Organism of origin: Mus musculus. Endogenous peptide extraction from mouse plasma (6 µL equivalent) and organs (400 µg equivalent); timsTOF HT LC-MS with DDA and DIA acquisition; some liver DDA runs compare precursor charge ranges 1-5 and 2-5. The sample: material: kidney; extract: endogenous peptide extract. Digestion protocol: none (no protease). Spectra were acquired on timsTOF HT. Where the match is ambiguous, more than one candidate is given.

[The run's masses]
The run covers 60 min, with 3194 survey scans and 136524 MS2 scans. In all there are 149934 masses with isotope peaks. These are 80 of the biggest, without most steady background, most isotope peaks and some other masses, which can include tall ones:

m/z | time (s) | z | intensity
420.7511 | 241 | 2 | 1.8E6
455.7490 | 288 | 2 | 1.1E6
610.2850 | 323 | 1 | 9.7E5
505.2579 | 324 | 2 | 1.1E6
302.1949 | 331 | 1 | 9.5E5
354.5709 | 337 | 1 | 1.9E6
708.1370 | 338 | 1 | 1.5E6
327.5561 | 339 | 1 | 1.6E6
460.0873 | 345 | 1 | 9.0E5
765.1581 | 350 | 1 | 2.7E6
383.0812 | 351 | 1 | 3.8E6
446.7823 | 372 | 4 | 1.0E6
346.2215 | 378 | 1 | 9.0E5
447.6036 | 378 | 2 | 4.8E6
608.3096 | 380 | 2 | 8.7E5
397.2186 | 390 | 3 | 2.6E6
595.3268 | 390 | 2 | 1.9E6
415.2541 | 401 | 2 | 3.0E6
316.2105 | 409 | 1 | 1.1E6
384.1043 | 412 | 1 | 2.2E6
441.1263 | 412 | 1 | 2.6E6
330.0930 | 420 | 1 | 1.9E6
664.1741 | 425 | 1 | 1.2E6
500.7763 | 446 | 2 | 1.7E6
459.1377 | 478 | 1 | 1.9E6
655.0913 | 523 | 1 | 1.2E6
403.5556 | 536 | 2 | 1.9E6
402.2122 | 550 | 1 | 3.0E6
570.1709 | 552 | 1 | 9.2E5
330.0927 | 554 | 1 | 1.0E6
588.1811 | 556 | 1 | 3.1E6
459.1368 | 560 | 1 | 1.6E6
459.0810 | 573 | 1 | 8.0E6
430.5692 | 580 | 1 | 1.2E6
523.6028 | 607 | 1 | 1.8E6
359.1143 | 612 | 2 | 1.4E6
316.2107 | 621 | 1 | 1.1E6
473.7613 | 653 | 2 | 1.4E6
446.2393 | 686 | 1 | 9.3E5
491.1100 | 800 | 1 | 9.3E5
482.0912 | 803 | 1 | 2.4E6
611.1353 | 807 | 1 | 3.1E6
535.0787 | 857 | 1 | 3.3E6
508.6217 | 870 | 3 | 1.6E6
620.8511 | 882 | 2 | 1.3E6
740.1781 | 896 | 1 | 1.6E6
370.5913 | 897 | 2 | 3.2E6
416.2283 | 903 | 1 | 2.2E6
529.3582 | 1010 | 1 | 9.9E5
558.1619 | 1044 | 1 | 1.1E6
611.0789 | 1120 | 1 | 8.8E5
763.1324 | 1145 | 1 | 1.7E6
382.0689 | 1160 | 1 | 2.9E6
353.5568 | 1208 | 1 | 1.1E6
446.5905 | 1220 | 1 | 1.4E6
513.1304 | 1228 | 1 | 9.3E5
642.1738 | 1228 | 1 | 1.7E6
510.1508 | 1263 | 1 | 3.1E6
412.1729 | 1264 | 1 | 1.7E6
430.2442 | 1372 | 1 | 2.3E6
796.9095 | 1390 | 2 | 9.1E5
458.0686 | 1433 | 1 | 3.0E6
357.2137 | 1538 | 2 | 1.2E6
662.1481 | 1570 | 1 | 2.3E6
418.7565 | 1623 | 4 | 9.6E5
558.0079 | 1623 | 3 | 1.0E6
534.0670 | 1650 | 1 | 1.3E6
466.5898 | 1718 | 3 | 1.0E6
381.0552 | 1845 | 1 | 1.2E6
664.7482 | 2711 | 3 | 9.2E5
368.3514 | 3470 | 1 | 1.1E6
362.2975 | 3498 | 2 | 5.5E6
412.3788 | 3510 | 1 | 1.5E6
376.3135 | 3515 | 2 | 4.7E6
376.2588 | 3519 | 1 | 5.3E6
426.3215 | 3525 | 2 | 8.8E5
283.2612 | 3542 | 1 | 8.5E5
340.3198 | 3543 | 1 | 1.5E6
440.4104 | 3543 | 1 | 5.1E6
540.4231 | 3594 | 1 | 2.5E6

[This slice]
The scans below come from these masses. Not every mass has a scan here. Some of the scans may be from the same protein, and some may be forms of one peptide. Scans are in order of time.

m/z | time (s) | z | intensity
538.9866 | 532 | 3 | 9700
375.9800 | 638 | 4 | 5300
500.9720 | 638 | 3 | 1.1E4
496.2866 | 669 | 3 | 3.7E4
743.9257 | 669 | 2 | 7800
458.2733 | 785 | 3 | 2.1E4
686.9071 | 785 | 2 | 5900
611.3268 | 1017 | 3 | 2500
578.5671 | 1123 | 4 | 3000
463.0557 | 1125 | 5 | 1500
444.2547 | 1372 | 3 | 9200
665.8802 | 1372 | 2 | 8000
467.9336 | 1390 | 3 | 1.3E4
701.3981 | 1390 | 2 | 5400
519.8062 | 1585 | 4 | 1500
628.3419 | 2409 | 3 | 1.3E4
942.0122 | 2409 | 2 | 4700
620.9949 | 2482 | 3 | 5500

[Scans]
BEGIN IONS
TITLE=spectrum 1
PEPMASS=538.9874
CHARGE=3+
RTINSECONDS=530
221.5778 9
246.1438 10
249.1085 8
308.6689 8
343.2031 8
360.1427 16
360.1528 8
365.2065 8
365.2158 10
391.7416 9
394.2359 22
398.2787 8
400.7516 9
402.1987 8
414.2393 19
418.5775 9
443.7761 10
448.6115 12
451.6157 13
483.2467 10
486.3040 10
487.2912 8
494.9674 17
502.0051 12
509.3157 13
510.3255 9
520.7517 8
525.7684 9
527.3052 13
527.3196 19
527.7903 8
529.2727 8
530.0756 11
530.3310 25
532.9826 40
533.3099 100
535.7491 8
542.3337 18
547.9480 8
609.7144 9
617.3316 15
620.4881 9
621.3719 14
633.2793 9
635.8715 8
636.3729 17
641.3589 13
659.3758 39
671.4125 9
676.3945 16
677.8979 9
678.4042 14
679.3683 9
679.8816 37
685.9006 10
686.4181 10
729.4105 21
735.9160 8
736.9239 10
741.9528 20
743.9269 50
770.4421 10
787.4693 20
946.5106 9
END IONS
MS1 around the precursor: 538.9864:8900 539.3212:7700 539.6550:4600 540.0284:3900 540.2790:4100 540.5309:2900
Fragment ions:
246.1438: y2
530.3310: y5
659.3758: y6
787.4693: y7
394.2359: y7^2
443.7761: y8^2
679.8816: y12^2
743.9269: y13^2
487.2912: b4
308.6689: b5^2
729.4105: b6
365.2065: b6^2
635.8715: b11^2
741.9528: b13^2
641.3589: y6-H2O
770.4421: y7-NH3
676.3945: b12-H2O^2
532.9826: precursor-H2O^3
533.3099: precursor-NH3^3
360.1427: int. TEE
398.2787: int. GKVL
Leading candidate: KKTEEIVKEGKVLN
Probability correct: 0.99
Alternatives: -

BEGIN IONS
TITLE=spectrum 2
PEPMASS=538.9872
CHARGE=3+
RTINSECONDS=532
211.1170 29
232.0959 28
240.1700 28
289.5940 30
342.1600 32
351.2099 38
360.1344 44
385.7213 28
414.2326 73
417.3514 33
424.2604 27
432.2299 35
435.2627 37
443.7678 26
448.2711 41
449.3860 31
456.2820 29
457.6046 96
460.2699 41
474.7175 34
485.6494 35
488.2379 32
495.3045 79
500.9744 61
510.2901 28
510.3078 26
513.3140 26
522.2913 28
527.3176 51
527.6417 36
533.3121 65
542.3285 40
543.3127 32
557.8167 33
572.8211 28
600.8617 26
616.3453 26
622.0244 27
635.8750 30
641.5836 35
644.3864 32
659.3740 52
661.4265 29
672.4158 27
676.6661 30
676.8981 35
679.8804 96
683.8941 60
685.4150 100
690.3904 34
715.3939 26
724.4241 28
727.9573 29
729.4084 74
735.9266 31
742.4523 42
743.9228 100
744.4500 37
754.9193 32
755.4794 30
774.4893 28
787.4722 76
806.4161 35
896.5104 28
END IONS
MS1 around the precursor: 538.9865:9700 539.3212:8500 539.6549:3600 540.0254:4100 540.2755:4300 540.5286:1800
Same precursor as scan 1 and at about the same time. Shared peaks include that scan's b6, b11^2, y6, y7, y8^2, y12^2 and y13^2.
Fragment ions:
659.3740: y6
787.4722: y7
443.7678: y8^2
679.8804: y12^2
743.9228: y13^2
729.4084: b6
543.3127: b9^2
635.8750: b11^2
685.4150: b12^2
456.2820: y4-NH3
385.7213: y7-NH3^2
435.2627: y8-NH3^2
240.1700: b2-NH3
676.8981: b12-NH3^2
533.3121: precursor-NH3^3
414.2326: int. VKEG
488.2379: int. KTEE
Leading candidate: KKTEEIVKEGKVLN
Probability correct: 0.99
Alternatives: -

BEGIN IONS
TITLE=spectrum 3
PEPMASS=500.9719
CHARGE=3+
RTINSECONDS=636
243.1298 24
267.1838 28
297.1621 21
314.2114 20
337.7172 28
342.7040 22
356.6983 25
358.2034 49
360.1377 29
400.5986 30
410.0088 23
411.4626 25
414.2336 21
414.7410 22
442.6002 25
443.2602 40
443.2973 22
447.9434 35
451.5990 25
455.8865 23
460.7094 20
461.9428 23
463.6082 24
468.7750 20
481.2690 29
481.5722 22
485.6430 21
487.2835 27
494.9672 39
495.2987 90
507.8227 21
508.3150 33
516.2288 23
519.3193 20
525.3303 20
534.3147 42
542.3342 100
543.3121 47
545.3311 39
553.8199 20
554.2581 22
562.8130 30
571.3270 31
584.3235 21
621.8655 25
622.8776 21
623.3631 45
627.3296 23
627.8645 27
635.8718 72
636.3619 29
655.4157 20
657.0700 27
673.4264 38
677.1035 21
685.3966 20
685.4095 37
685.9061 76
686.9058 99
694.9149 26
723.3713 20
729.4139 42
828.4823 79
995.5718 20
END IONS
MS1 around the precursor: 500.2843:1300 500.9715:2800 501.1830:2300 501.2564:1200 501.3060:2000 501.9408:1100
Compared with scan 2, the neutral mass is about 114.05 Da lighter. Recurring here: that scan's b6, b9^2, b11^2 and b12^2. Moved by the same mass, divided by the ion's charge: scan 2's y6 to 545.3311 (y5 here), y7 to 673.4264 (y6 here), y13^2 to 686.9058 (y12^2 here).
Fragment ions:
545.3311: y5
673.4264: y6
443.2973: y8^2
507.8227: y9^2
686.9058: y12^2
487.2835: b4
729.4139: b6
828.4823: b7
414.7410: b7^2
543.3121: b9^2
635.8718: b11^2
685.4095: b12^2
655.4157: y6-H2O
356.6983: b6-NH3^2
534.3147: b9-H2O^2
562.8130: b10-H2O^2
494.9672: precursor-H2O^3
495.2987: precursor-NH3^3
360.1377: int. TEE
414.2336: int. VKEG
443.2602: int. KEGK
Leading candidate: KKTEEIVKEGKVL
Probability correct: 0.99
Alternatives: -

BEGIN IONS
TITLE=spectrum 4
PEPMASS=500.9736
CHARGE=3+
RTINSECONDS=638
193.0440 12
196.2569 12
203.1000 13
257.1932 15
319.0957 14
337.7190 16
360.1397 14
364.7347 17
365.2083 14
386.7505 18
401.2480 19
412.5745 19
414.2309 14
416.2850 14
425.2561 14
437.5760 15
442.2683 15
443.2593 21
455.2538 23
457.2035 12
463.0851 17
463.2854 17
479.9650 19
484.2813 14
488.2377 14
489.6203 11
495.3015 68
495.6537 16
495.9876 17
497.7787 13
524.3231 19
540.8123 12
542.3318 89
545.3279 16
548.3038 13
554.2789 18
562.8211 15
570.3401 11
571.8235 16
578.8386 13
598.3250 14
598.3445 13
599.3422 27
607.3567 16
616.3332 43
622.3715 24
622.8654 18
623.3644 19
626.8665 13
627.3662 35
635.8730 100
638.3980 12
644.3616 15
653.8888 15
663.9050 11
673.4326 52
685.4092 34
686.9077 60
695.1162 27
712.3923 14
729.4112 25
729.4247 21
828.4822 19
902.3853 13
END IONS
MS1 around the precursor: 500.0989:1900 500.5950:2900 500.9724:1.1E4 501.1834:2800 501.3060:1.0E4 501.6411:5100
The same precursor as scan 3 and at about the same time. The peaks in common include that scan's b6, b7, b11^2, b12^2, y5, y6 and y12^2.
Fragment ions:
416.2850: y4
545.3279: y5
673.4326: y6
386.7505: y7^2
622.8654: y11^2
686.9077: y12^2
257.1932: b2
616.3332: b5
729.4112: b6
365.2083: b6^2
828.4822: b7
571.8235: b10^2
635.8730: b11^2
685.4092: b12^2
598.3250: b5-H2O
712.3923: b6-NH3
562.8211: b10-H2O^2
626.8665: b11-H2O^2
627.3662: b11-NH3^2
495.3015: precursor-NH3^3
360.1397: int. TEE
443.2593: int. KEGK
488.2377: int. KTEE
623.3644: y11^2 isotope
Leading candidate: KKTEEIVKEGKVL
Probability correct: 0.99
Alternatives: -

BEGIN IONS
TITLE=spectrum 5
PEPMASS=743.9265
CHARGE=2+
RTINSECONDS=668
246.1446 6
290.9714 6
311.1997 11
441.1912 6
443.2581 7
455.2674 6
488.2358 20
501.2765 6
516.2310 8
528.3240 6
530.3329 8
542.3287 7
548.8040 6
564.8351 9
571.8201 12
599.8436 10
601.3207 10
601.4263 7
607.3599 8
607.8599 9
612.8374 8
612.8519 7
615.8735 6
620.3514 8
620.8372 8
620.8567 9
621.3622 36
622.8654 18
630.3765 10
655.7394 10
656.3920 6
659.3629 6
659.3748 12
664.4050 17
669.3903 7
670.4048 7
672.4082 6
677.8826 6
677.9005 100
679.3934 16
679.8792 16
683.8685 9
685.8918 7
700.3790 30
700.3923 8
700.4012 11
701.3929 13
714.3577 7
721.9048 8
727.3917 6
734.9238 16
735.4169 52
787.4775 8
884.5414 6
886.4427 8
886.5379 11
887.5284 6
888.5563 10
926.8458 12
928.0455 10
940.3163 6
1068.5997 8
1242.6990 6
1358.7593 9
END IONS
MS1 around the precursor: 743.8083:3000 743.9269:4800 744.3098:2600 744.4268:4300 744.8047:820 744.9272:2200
Compared with scan 2, the neutral mass is about 128.10 Da lighter. Shared peaks include scan 2's y6, y7 and y12^2. Moved by the same mass, divided by the ion's charge: scan 2's b6 to 601.3207 (b5 here), b11^2 to 571.8201 (b10^2 here), b12^2 to 621.3622 (b11^2 here).
Fragment ions:
246.1446: y2
530.3329: y5
659.3748: y6
787.4775: y7
886.5379: y8
564.8351: y10^2
1358.7593: y12
679.8792: y12^2
488.2358: b4
601.3207: b5
700.3923: b6
571.8201: b10^2
621.3622: b11^2
677.9005: b12^2
620.3514: y11-H2O^2
620.8372: y11-NH3^2
612.8519: b11-NH3^2
669.3903: b12-NH3^2
734.9238: precursor-H2O^2
735.4169: precursor-NH3^2
620.8567: y11-H2O^2 isotope
Leading candidate: KTEEIVKEGKVLN
Probability correct: 0.99
Alternatives: -

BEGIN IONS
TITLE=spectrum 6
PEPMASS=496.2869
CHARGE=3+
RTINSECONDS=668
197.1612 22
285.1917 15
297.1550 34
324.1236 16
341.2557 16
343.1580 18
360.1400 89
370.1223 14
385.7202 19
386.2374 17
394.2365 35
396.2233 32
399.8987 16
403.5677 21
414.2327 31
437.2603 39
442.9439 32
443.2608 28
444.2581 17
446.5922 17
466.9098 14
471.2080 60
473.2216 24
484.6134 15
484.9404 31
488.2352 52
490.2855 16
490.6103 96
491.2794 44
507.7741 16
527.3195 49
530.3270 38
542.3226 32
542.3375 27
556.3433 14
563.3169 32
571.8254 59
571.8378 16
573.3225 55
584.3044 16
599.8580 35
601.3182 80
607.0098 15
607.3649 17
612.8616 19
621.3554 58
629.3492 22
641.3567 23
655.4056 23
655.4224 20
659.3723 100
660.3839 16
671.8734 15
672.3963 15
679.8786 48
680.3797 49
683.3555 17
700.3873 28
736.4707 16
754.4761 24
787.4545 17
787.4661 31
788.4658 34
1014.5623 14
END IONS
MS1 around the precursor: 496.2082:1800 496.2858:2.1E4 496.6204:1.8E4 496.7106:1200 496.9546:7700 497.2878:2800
Same neutral mass as scan 5, at another charge and at about the same time. The peaks in common include scan 5's b5, b6, b10^2, b11^2, y5, y6, y7 and y12^2.
Fragment ions:
530.3270: y5
659.3723: y6
787.4661: y7
394.2365: y7^2
629.3492: y11^2
679.8786: y12^2
488.2352: b4
601.3182: b5
700.3873: b6
507.7741: b9^2
571.8254: b10^2
621.3554: b11^2
641.3567: y6-H2O
385.7202: y7-NH3^2
471.2080: b4-NH3
683.3555: b6-NH3
563.3169: b10-NH3^2
573.3225: a5
672.3963: a6
490.2855: precursor-H2O^3
490.6103: precursor-NH3^3
285.1917: int. GKV
341.2557: int. IVK
360.1400: int. TEE
414.2327: int. VKEG
443.2608: int. KEGK
473.2216: int. TEEI
680.3797: y12^2 isotope
Leading candidate: KTEEIVKEGKVLN
Probability correct: 0.99
Alternatives: -

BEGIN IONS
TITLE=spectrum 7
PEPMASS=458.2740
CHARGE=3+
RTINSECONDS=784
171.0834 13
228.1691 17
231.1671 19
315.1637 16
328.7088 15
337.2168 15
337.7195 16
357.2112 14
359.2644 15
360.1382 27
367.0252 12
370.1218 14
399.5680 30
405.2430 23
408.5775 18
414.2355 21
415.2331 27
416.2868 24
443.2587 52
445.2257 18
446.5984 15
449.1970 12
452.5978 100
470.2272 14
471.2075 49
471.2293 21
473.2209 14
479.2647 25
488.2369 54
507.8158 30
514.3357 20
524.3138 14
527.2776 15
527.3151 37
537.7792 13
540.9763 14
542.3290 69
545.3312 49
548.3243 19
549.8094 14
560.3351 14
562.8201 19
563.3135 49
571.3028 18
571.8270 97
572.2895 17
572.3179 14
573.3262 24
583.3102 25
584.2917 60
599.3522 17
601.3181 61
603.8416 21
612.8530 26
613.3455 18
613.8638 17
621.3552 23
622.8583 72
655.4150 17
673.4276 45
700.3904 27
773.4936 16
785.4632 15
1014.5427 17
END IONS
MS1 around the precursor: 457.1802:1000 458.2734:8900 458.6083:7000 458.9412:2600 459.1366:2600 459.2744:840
Compared with scan 5, this peptide measures about 114.04 Da lighter. Shared peaks include that scan's b4, b5, b6, b10^2 and b11^2. Shifted by that mass, divided by the ion's charge: scan 5's y5 to 416.2868 (y4 here), y6 to 545.3312 (y5 here), y7 to 673.4276 (y6 here), y10^2 to 507.8158 (y9^2 here), y12^2 to 622.8583 (y11^2 here).
Fragment ions:
231.1671: y2
359.2644: y3
416.2868: y4
545.3312: y5
673.4276: y6
337.2168: y6^2
507.8158: y9^2
622.8583: y11^2
488.2369: b4
601.3181: b5
700.3904: b6
479.2647: b8^2
1014.5427: b9
571.8270: b10^2
621.3552: b11^2
527.3151: y5-H2O
655.4150: y6-H2O
328.7088: y6-NH3^2
613.8638: y11-H2O^2
470.2272: b4-H2O
471.2075: b4-NH3
583.3102: b5-H2O
584.2917: b5-NH3
562.8201: b10-H2O^2
563.3135: b10-NH3^2
612.8530: b11-NH3^2
573.3262: a5
452.5978: precursor-NH3^3
228.1691: int. VK
315.1637: int. KEG
357.2112: int. VKE
360.1382: int. TEE
414.2355: int. VKEG
443.2587: int. KEGK
473.2209: int. TEEI
Leading candidate: KTEEIVKEGKVL
Probability correct: 0.99
Alternatives: -

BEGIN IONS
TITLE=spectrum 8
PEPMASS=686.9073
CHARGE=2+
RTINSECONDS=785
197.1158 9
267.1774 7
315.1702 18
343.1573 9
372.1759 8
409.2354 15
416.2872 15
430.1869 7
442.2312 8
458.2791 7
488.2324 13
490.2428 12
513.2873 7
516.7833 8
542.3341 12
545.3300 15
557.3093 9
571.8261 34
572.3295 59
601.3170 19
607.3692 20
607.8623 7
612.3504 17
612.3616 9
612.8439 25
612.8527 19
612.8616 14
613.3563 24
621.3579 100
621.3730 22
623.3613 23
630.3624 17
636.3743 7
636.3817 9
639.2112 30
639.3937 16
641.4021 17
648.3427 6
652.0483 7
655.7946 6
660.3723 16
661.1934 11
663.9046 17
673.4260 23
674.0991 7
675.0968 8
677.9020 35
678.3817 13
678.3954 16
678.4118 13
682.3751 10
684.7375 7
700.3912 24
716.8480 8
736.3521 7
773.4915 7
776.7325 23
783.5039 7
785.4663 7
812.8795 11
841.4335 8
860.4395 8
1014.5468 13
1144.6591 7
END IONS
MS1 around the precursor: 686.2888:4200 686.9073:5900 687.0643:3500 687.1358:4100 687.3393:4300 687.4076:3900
Same neutral mass as scan 7, at another charge and at about the same time. Shared peaks include that scan's b5, b6, b9, b10^2, b11^2, y4, y5 and y6.
Fragment ions:
416.2872: y4
545.3300: y5
673.4260: y6
572.3295: y10^2
488.2324: b4
601.3170: b5
700.3912: b6
1014.5468: b9
571.8261: b10^2
621.3579: b11^2
682.3751: b6-H2O
612.3504: b11-H2O^2
612.8439: b11-NH3^2
677.9020: precursor-H2O^2
678.3954: precursor-NH3^2
372.1759: int. EEI
612.8527: b11-H2O^2 isotope
613.3563: b11-H2O^2 2nd isotope
Leading candidate: KTEEIVKEGKVL
Probability correct: 0.99
Alternatives: -

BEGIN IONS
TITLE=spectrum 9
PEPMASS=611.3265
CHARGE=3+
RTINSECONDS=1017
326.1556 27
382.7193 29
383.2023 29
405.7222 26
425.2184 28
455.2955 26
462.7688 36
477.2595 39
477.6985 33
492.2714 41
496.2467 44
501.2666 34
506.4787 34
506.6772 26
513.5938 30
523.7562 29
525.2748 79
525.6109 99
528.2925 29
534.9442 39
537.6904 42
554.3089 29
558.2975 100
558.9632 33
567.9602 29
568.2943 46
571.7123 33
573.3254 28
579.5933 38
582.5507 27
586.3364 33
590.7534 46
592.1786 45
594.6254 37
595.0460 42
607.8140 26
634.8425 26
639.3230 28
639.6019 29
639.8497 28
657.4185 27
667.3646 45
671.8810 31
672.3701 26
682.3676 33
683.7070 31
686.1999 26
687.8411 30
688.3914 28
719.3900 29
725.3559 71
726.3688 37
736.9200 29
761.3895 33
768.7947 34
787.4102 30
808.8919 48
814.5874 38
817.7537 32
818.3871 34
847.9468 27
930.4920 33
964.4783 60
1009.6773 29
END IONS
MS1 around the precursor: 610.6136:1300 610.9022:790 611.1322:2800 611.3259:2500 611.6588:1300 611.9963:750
Fragment ions:
657.4185: y7
554.3089: y11^2
847.9468: y18^2
425.2184: b4
496.2467: b5
725.3559: b8
523.7562: b11^2
687.8411: b14^2
Leading candidate: HSTVAAASPSHEAKGGLVI
Probability correct: 0.90
Alternatives: -

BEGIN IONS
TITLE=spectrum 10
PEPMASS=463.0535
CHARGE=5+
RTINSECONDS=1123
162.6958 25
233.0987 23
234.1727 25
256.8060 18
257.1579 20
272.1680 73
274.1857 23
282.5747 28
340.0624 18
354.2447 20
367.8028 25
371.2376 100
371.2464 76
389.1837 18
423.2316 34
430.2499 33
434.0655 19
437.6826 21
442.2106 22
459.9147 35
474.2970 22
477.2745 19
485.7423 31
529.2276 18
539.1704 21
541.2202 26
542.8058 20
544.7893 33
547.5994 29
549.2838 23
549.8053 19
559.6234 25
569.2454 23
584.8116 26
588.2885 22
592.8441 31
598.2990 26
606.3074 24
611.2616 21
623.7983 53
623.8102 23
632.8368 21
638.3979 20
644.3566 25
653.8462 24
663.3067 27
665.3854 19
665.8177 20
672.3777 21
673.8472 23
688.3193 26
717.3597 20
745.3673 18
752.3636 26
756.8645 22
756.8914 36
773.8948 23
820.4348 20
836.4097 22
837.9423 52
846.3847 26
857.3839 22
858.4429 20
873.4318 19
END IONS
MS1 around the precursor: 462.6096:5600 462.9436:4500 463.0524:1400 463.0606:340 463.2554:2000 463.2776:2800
Fragment ions:
274.1857: y2
371.2376: y3
638.3979: y6
820.4348: y14^2
430.2499: b4
672.3777: b6
257.1579: y2-NH3
Leading candidate: VAKMELKNQSRMQEPAVPRV
Probability correct: 0.90
Alternatives: -

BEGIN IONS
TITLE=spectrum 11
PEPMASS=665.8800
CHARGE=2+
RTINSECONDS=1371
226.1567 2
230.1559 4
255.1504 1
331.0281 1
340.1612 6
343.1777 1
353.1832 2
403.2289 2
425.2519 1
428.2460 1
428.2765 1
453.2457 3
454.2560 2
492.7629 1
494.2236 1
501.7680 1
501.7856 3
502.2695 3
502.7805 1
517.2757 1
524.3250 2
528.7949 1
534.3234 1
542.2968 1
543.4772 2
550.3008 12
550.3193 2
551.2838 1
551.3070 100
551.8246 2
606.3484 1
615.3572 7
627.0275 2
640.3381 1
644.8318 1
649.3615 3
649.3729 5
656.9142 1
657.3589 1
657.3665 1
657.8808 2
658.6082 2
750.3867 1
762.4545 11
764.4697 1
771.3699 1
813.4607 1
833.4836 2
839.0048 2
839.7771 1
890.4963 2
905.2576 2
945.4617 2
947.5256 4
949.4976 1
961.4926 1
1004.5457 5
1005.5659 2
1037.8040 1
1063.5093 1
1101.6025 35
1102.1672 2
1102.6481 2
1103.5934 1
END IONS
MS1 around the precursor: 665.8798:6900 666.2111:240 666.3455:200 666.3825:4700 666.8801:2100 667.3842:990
Fragment ions:
403.2289: y3
550.3008: y4
649.3615: y5
762.4545: y6
833.4836: y7
890.4963: y8
947.5256: y9
1004.5457: y10
502.7805: y10^2
1101.6025: y11
551.3070: y11^2
615.3572: y12^2
542.2968: y11-H2O^2
606.3484: y12-H2O^2
551.2838: b7-H2O
657.3665: precursor-NH3^2
226.1567: int. KP
340.1612: int. PGGGA
453.2457: int. PGGGAL
Leading candidate: TKPGGGALVFREV
Probability correct: 0.99
Alternatives: -

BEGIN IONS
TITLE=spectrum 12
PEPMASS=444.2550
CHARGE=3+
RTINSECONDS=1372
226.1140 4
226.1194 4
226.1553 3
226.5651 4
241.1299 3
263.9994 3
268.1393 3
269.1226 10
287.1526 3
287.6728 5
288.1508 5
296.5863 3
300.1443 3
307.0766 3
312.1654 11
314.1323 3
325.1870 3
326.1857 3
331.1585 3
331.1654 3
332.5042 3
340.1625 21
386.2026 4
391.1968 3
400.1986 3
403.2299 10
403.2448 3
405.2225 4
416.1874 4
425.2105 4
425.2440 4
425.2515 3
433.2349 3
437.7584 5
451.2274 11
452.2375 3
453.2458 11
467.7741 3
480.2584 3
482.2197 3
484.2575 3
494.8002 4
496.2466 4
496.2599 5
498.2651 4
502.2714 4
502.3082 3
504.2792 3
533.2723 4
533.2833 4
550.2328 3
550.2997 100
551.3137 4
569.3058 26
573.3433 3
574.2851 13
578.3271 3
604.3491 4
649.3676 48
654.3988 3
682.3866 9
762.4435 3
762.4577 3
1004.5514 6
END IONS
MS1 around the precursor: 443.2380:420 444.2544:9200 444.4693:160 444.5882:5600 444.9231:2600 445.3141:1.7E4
The same neutral mass as scan 11, in a different charge state and at about the same time. Recurring here: scan 11's y3, y4, y5, y6, y10 and y11^2.
Fragment ions:
403.2299: y3
550.2997: y4
649.3676: y5
325.1870: y5^2
762.4577: y6
1004.5514: y10
551.3137: y11^2
498.2651: b6
569.3058: b7
682.3866: b8
386.2026: y3-NH3
533.2723: y4-NH3
480.2584: b6-H2O
226.1553: int. KP
269.1226: int. PGGG
340.1625: int. PGGGA
403.2448: int. VFR
453.2458: int. PGGGAL
Leading candidate: TKPGGGALVFREV
Probability correct: 0.99
Alternatives: -

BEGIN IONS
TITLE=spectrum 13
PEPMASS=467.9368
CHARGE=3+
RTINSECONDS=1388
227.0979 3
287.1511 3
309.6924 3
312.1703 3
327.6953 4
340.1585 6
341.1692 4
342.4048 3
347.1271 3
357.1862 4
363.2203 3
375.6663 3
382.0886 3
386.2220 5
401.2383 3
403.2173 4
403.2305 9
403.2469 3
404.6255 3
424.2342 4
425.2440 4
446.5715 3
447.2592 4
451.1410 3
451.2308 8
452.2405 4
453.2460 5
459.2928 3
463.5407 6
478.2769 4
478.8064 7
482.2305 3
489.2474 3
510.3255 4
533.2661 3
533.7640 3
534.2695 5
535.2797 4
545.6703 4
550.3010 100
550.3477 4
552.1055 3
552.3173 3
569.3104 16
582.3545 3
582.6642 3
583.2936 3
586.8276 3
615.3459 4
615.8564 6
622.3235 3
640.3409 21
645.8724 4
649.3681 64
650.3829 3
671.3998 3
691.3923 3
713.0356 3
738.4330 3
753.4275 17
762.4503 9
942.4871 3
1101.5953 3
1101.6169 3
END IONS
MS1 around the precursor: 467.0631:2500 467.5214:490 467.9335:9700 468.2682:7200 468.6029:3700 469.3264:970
Compared with scan 11, the neutral mass is about 71.04 Da heavier. Shared peaks include that scan's y3, y4, y5, y6, y11 and y12^2.
Fragment ions:
403.2305: y3
550.3010: y4
649.3681: y5
762.4503: y6
1101.5953: y11
615.3459: y12^2
569.3104: b7
640.3409: b8
753.4275: b9
533.2661: y4-NH3
622.3235: b8-H2O
403.2469: int. VFR
453.2460: int. PGGGAL
Leading candidate: ATKPGGGALVFREV
Probability correct: 0.99
Alternatives: -

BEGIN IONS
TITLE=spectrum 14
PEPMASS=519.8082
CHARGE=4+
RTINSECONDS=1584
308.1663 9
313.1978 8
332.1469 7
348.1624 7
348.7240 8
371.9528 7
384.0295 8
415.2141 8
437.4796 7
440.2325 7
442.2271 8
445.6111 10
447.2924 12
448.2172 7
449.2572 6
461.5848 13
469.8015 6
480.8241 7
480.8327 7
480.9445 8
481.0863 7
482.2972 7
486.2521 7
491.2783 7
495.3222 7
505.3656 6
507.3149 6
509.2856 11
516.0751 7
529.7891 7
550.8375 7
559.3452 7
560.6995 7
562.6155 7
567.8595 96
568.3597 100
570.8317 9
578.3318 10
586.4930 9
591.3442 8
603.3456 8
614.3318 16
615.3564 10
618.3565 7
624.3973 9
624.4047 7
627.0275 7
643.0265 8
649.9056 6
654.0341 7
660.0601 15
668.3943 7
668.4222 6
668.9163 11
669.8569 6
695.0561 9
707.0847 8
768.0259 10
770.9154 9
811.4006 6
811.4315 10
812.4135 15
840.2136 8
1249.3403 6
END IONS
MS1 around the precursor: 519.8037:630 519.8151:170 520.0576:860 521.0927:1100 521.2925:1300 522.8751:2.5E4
Fragment ions:
469.8015: y8^2
567.8595: y10^2
624.3973: y11^2
445.6111: y12^3
614.3318: b6
415.2141: b8^2
559.3452: y10-NH3^2
811.4006: b8-H2O
313.1978: int. VRG
568.3597: y10^2 isotope
Leading candidate: VVRGSDQSLPVVRVPRALQ
Probability correct: 0.90
Alternatives: -

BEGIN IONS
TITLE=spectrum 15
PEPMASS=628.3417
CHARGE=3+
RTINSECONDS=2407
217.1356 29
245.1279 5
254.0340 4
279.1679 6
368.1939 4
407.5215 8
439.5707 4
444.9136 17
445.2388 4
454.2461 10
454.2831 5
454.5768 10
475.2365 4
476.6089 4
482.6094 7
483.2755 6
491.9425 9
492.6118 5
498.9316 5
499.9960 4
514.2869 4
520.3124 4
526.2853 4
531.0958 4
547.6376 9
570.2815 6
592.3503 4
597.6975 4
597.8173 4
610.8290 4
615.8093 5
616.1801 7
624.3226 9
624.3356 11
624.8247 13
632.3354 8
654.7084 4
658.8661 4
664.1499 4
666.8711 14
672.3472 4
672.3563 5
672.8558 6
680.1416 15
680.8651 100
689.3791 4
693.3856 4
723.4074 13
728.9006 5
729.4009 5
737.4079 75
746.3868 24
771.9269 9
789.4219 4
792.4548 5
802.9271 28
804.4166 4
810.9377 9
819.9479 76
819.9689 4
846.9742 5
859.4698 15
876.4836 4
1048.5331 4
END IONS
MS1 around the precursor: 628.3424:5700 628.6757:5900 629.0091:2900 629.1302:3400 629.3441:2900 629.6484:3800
Fragment ions:
279.1679: y2
520.3124: y4
819.9479: y14^2
876.4836: y15^2
245.1279: b2
746.3868: b13^2
802.9271: b14^2
859.4698: b15^2
810.9377: y14-H2O^2
217.1356: a2
Leading candidate: MLPLTEENKHVAQLLF
Probability correct: 0.90
Alternatives: -

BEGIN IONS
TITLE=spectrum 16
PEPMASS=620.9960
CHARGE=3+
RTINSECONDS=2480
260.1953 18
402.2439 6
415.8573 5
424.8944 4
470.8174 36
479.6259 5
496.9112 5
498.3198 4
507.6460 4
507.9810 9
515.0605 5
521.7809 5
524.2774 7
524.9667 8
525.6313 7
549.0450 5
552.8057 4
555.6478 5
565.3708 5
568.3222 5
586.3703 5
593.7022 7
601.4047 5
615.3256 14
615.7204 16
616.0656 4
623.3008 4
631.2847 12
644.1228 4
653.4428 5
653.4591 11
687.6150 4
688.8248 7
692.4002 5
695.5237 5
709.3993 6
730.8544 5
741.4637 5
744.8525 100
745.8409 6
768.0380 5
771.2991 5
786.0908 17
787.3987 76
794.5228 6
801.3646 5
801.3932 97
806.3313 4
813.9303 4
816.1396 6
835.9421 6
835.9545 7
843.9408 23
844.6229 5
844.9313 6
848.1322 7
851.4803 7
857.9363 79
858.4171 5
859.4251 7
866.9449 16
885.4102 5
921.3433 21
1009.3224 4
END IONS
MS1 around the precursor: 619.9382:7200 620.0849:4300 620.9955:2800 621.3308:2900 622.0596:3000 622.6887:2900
Fragment ions:
260.1953: y2
470.8174: y8^2
524.9667: y13^3
806.3313: b6
921.3433: b7
631.2847: b10^2
744.8525: b12^2
801.3932: b13^2
857.9363: b14^2
835.9545: y14-NH3^2
615.3256: precursor-NH3^3
Leading candidate: (ac)-MDRMTEDALRLNLLK
Probability correct: 0.90
Alternatives: -

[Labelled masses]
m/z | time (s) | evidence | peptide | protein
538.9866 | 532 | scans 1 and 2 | KKTEEIVKEGKVLN | Nudt19
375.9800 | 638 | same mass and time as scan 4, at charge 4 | KKTEEIVKEGKVL | Nudt19
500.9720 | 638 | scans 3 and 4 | KKTEEIVKEGKVL | Nudt19
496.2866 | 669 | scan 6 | KTEEIVKEGKVLN | Nudt19
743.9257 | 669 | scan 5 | KTEEIVKEGKVLN | Nudt19
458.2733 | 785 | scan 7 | KTEEIVKEGKVL | Nudt19
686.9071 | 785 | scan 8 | KTEEIVKEGKVL | Nudt19
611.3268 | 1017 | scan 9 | HSTVAAASPSHEAKGGLVI | Acad10
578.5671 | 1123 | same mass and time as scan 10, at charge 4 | VAKMELKNQSRMQEPAVPRV | Acad10
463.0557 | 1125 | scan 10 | VAKMELKNQSRMQEPAVPRV | Acad10
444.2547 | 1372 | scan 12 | TKPGGGALVFREV | Galk2
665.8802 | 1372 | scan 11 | TKPGGGALVFREV | Galk2
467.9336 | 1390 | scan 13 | ATKPGGGALVFREV | Galk2
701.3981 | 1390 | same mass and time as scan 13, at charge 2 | ATKPGGGALVFREV | Galk2
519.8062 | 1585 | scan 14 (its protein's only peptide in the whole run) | VVRGSDQSLPVVRVPRALQ | Ddx28 (rests on one peptide)
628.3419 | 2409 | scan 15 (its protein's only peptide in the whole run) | MLPLTEENKHVAQLLF | Pus10 (rests on one peptide)
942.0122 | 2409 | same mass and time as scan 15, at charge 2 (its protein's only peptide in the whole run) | MLPLTEENKHVAQLLF | Pus10 (rests on one peptide)
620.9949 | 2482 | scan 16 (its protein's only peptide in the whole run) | (ac)-MDRMTEDALRLNLLK | Gatad2b (rests on one peptide)

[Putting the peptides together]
- Scans 1, 2, 3, 4, 5, 6, 7 and 8: 4 peptides of Acyl-coenzyme A diphosphatase NUDT19 (Nudt19, P11930). These scans cover residues 306-319 of its 357 residues.
- Scans 9 and 10: 2 peptides of Acyl-CoA dehydrogenase family member 10 (Acad10, Q8K370). These scans cover residues 636-654 and 1050-1069 of its 1069 residues.
- Scans 11, 12 and 13: 2 peptides of N-acetylgalactosamine kinase (Galk2, Q68FH4). These scans cover residues 445-458 of its 458 residues.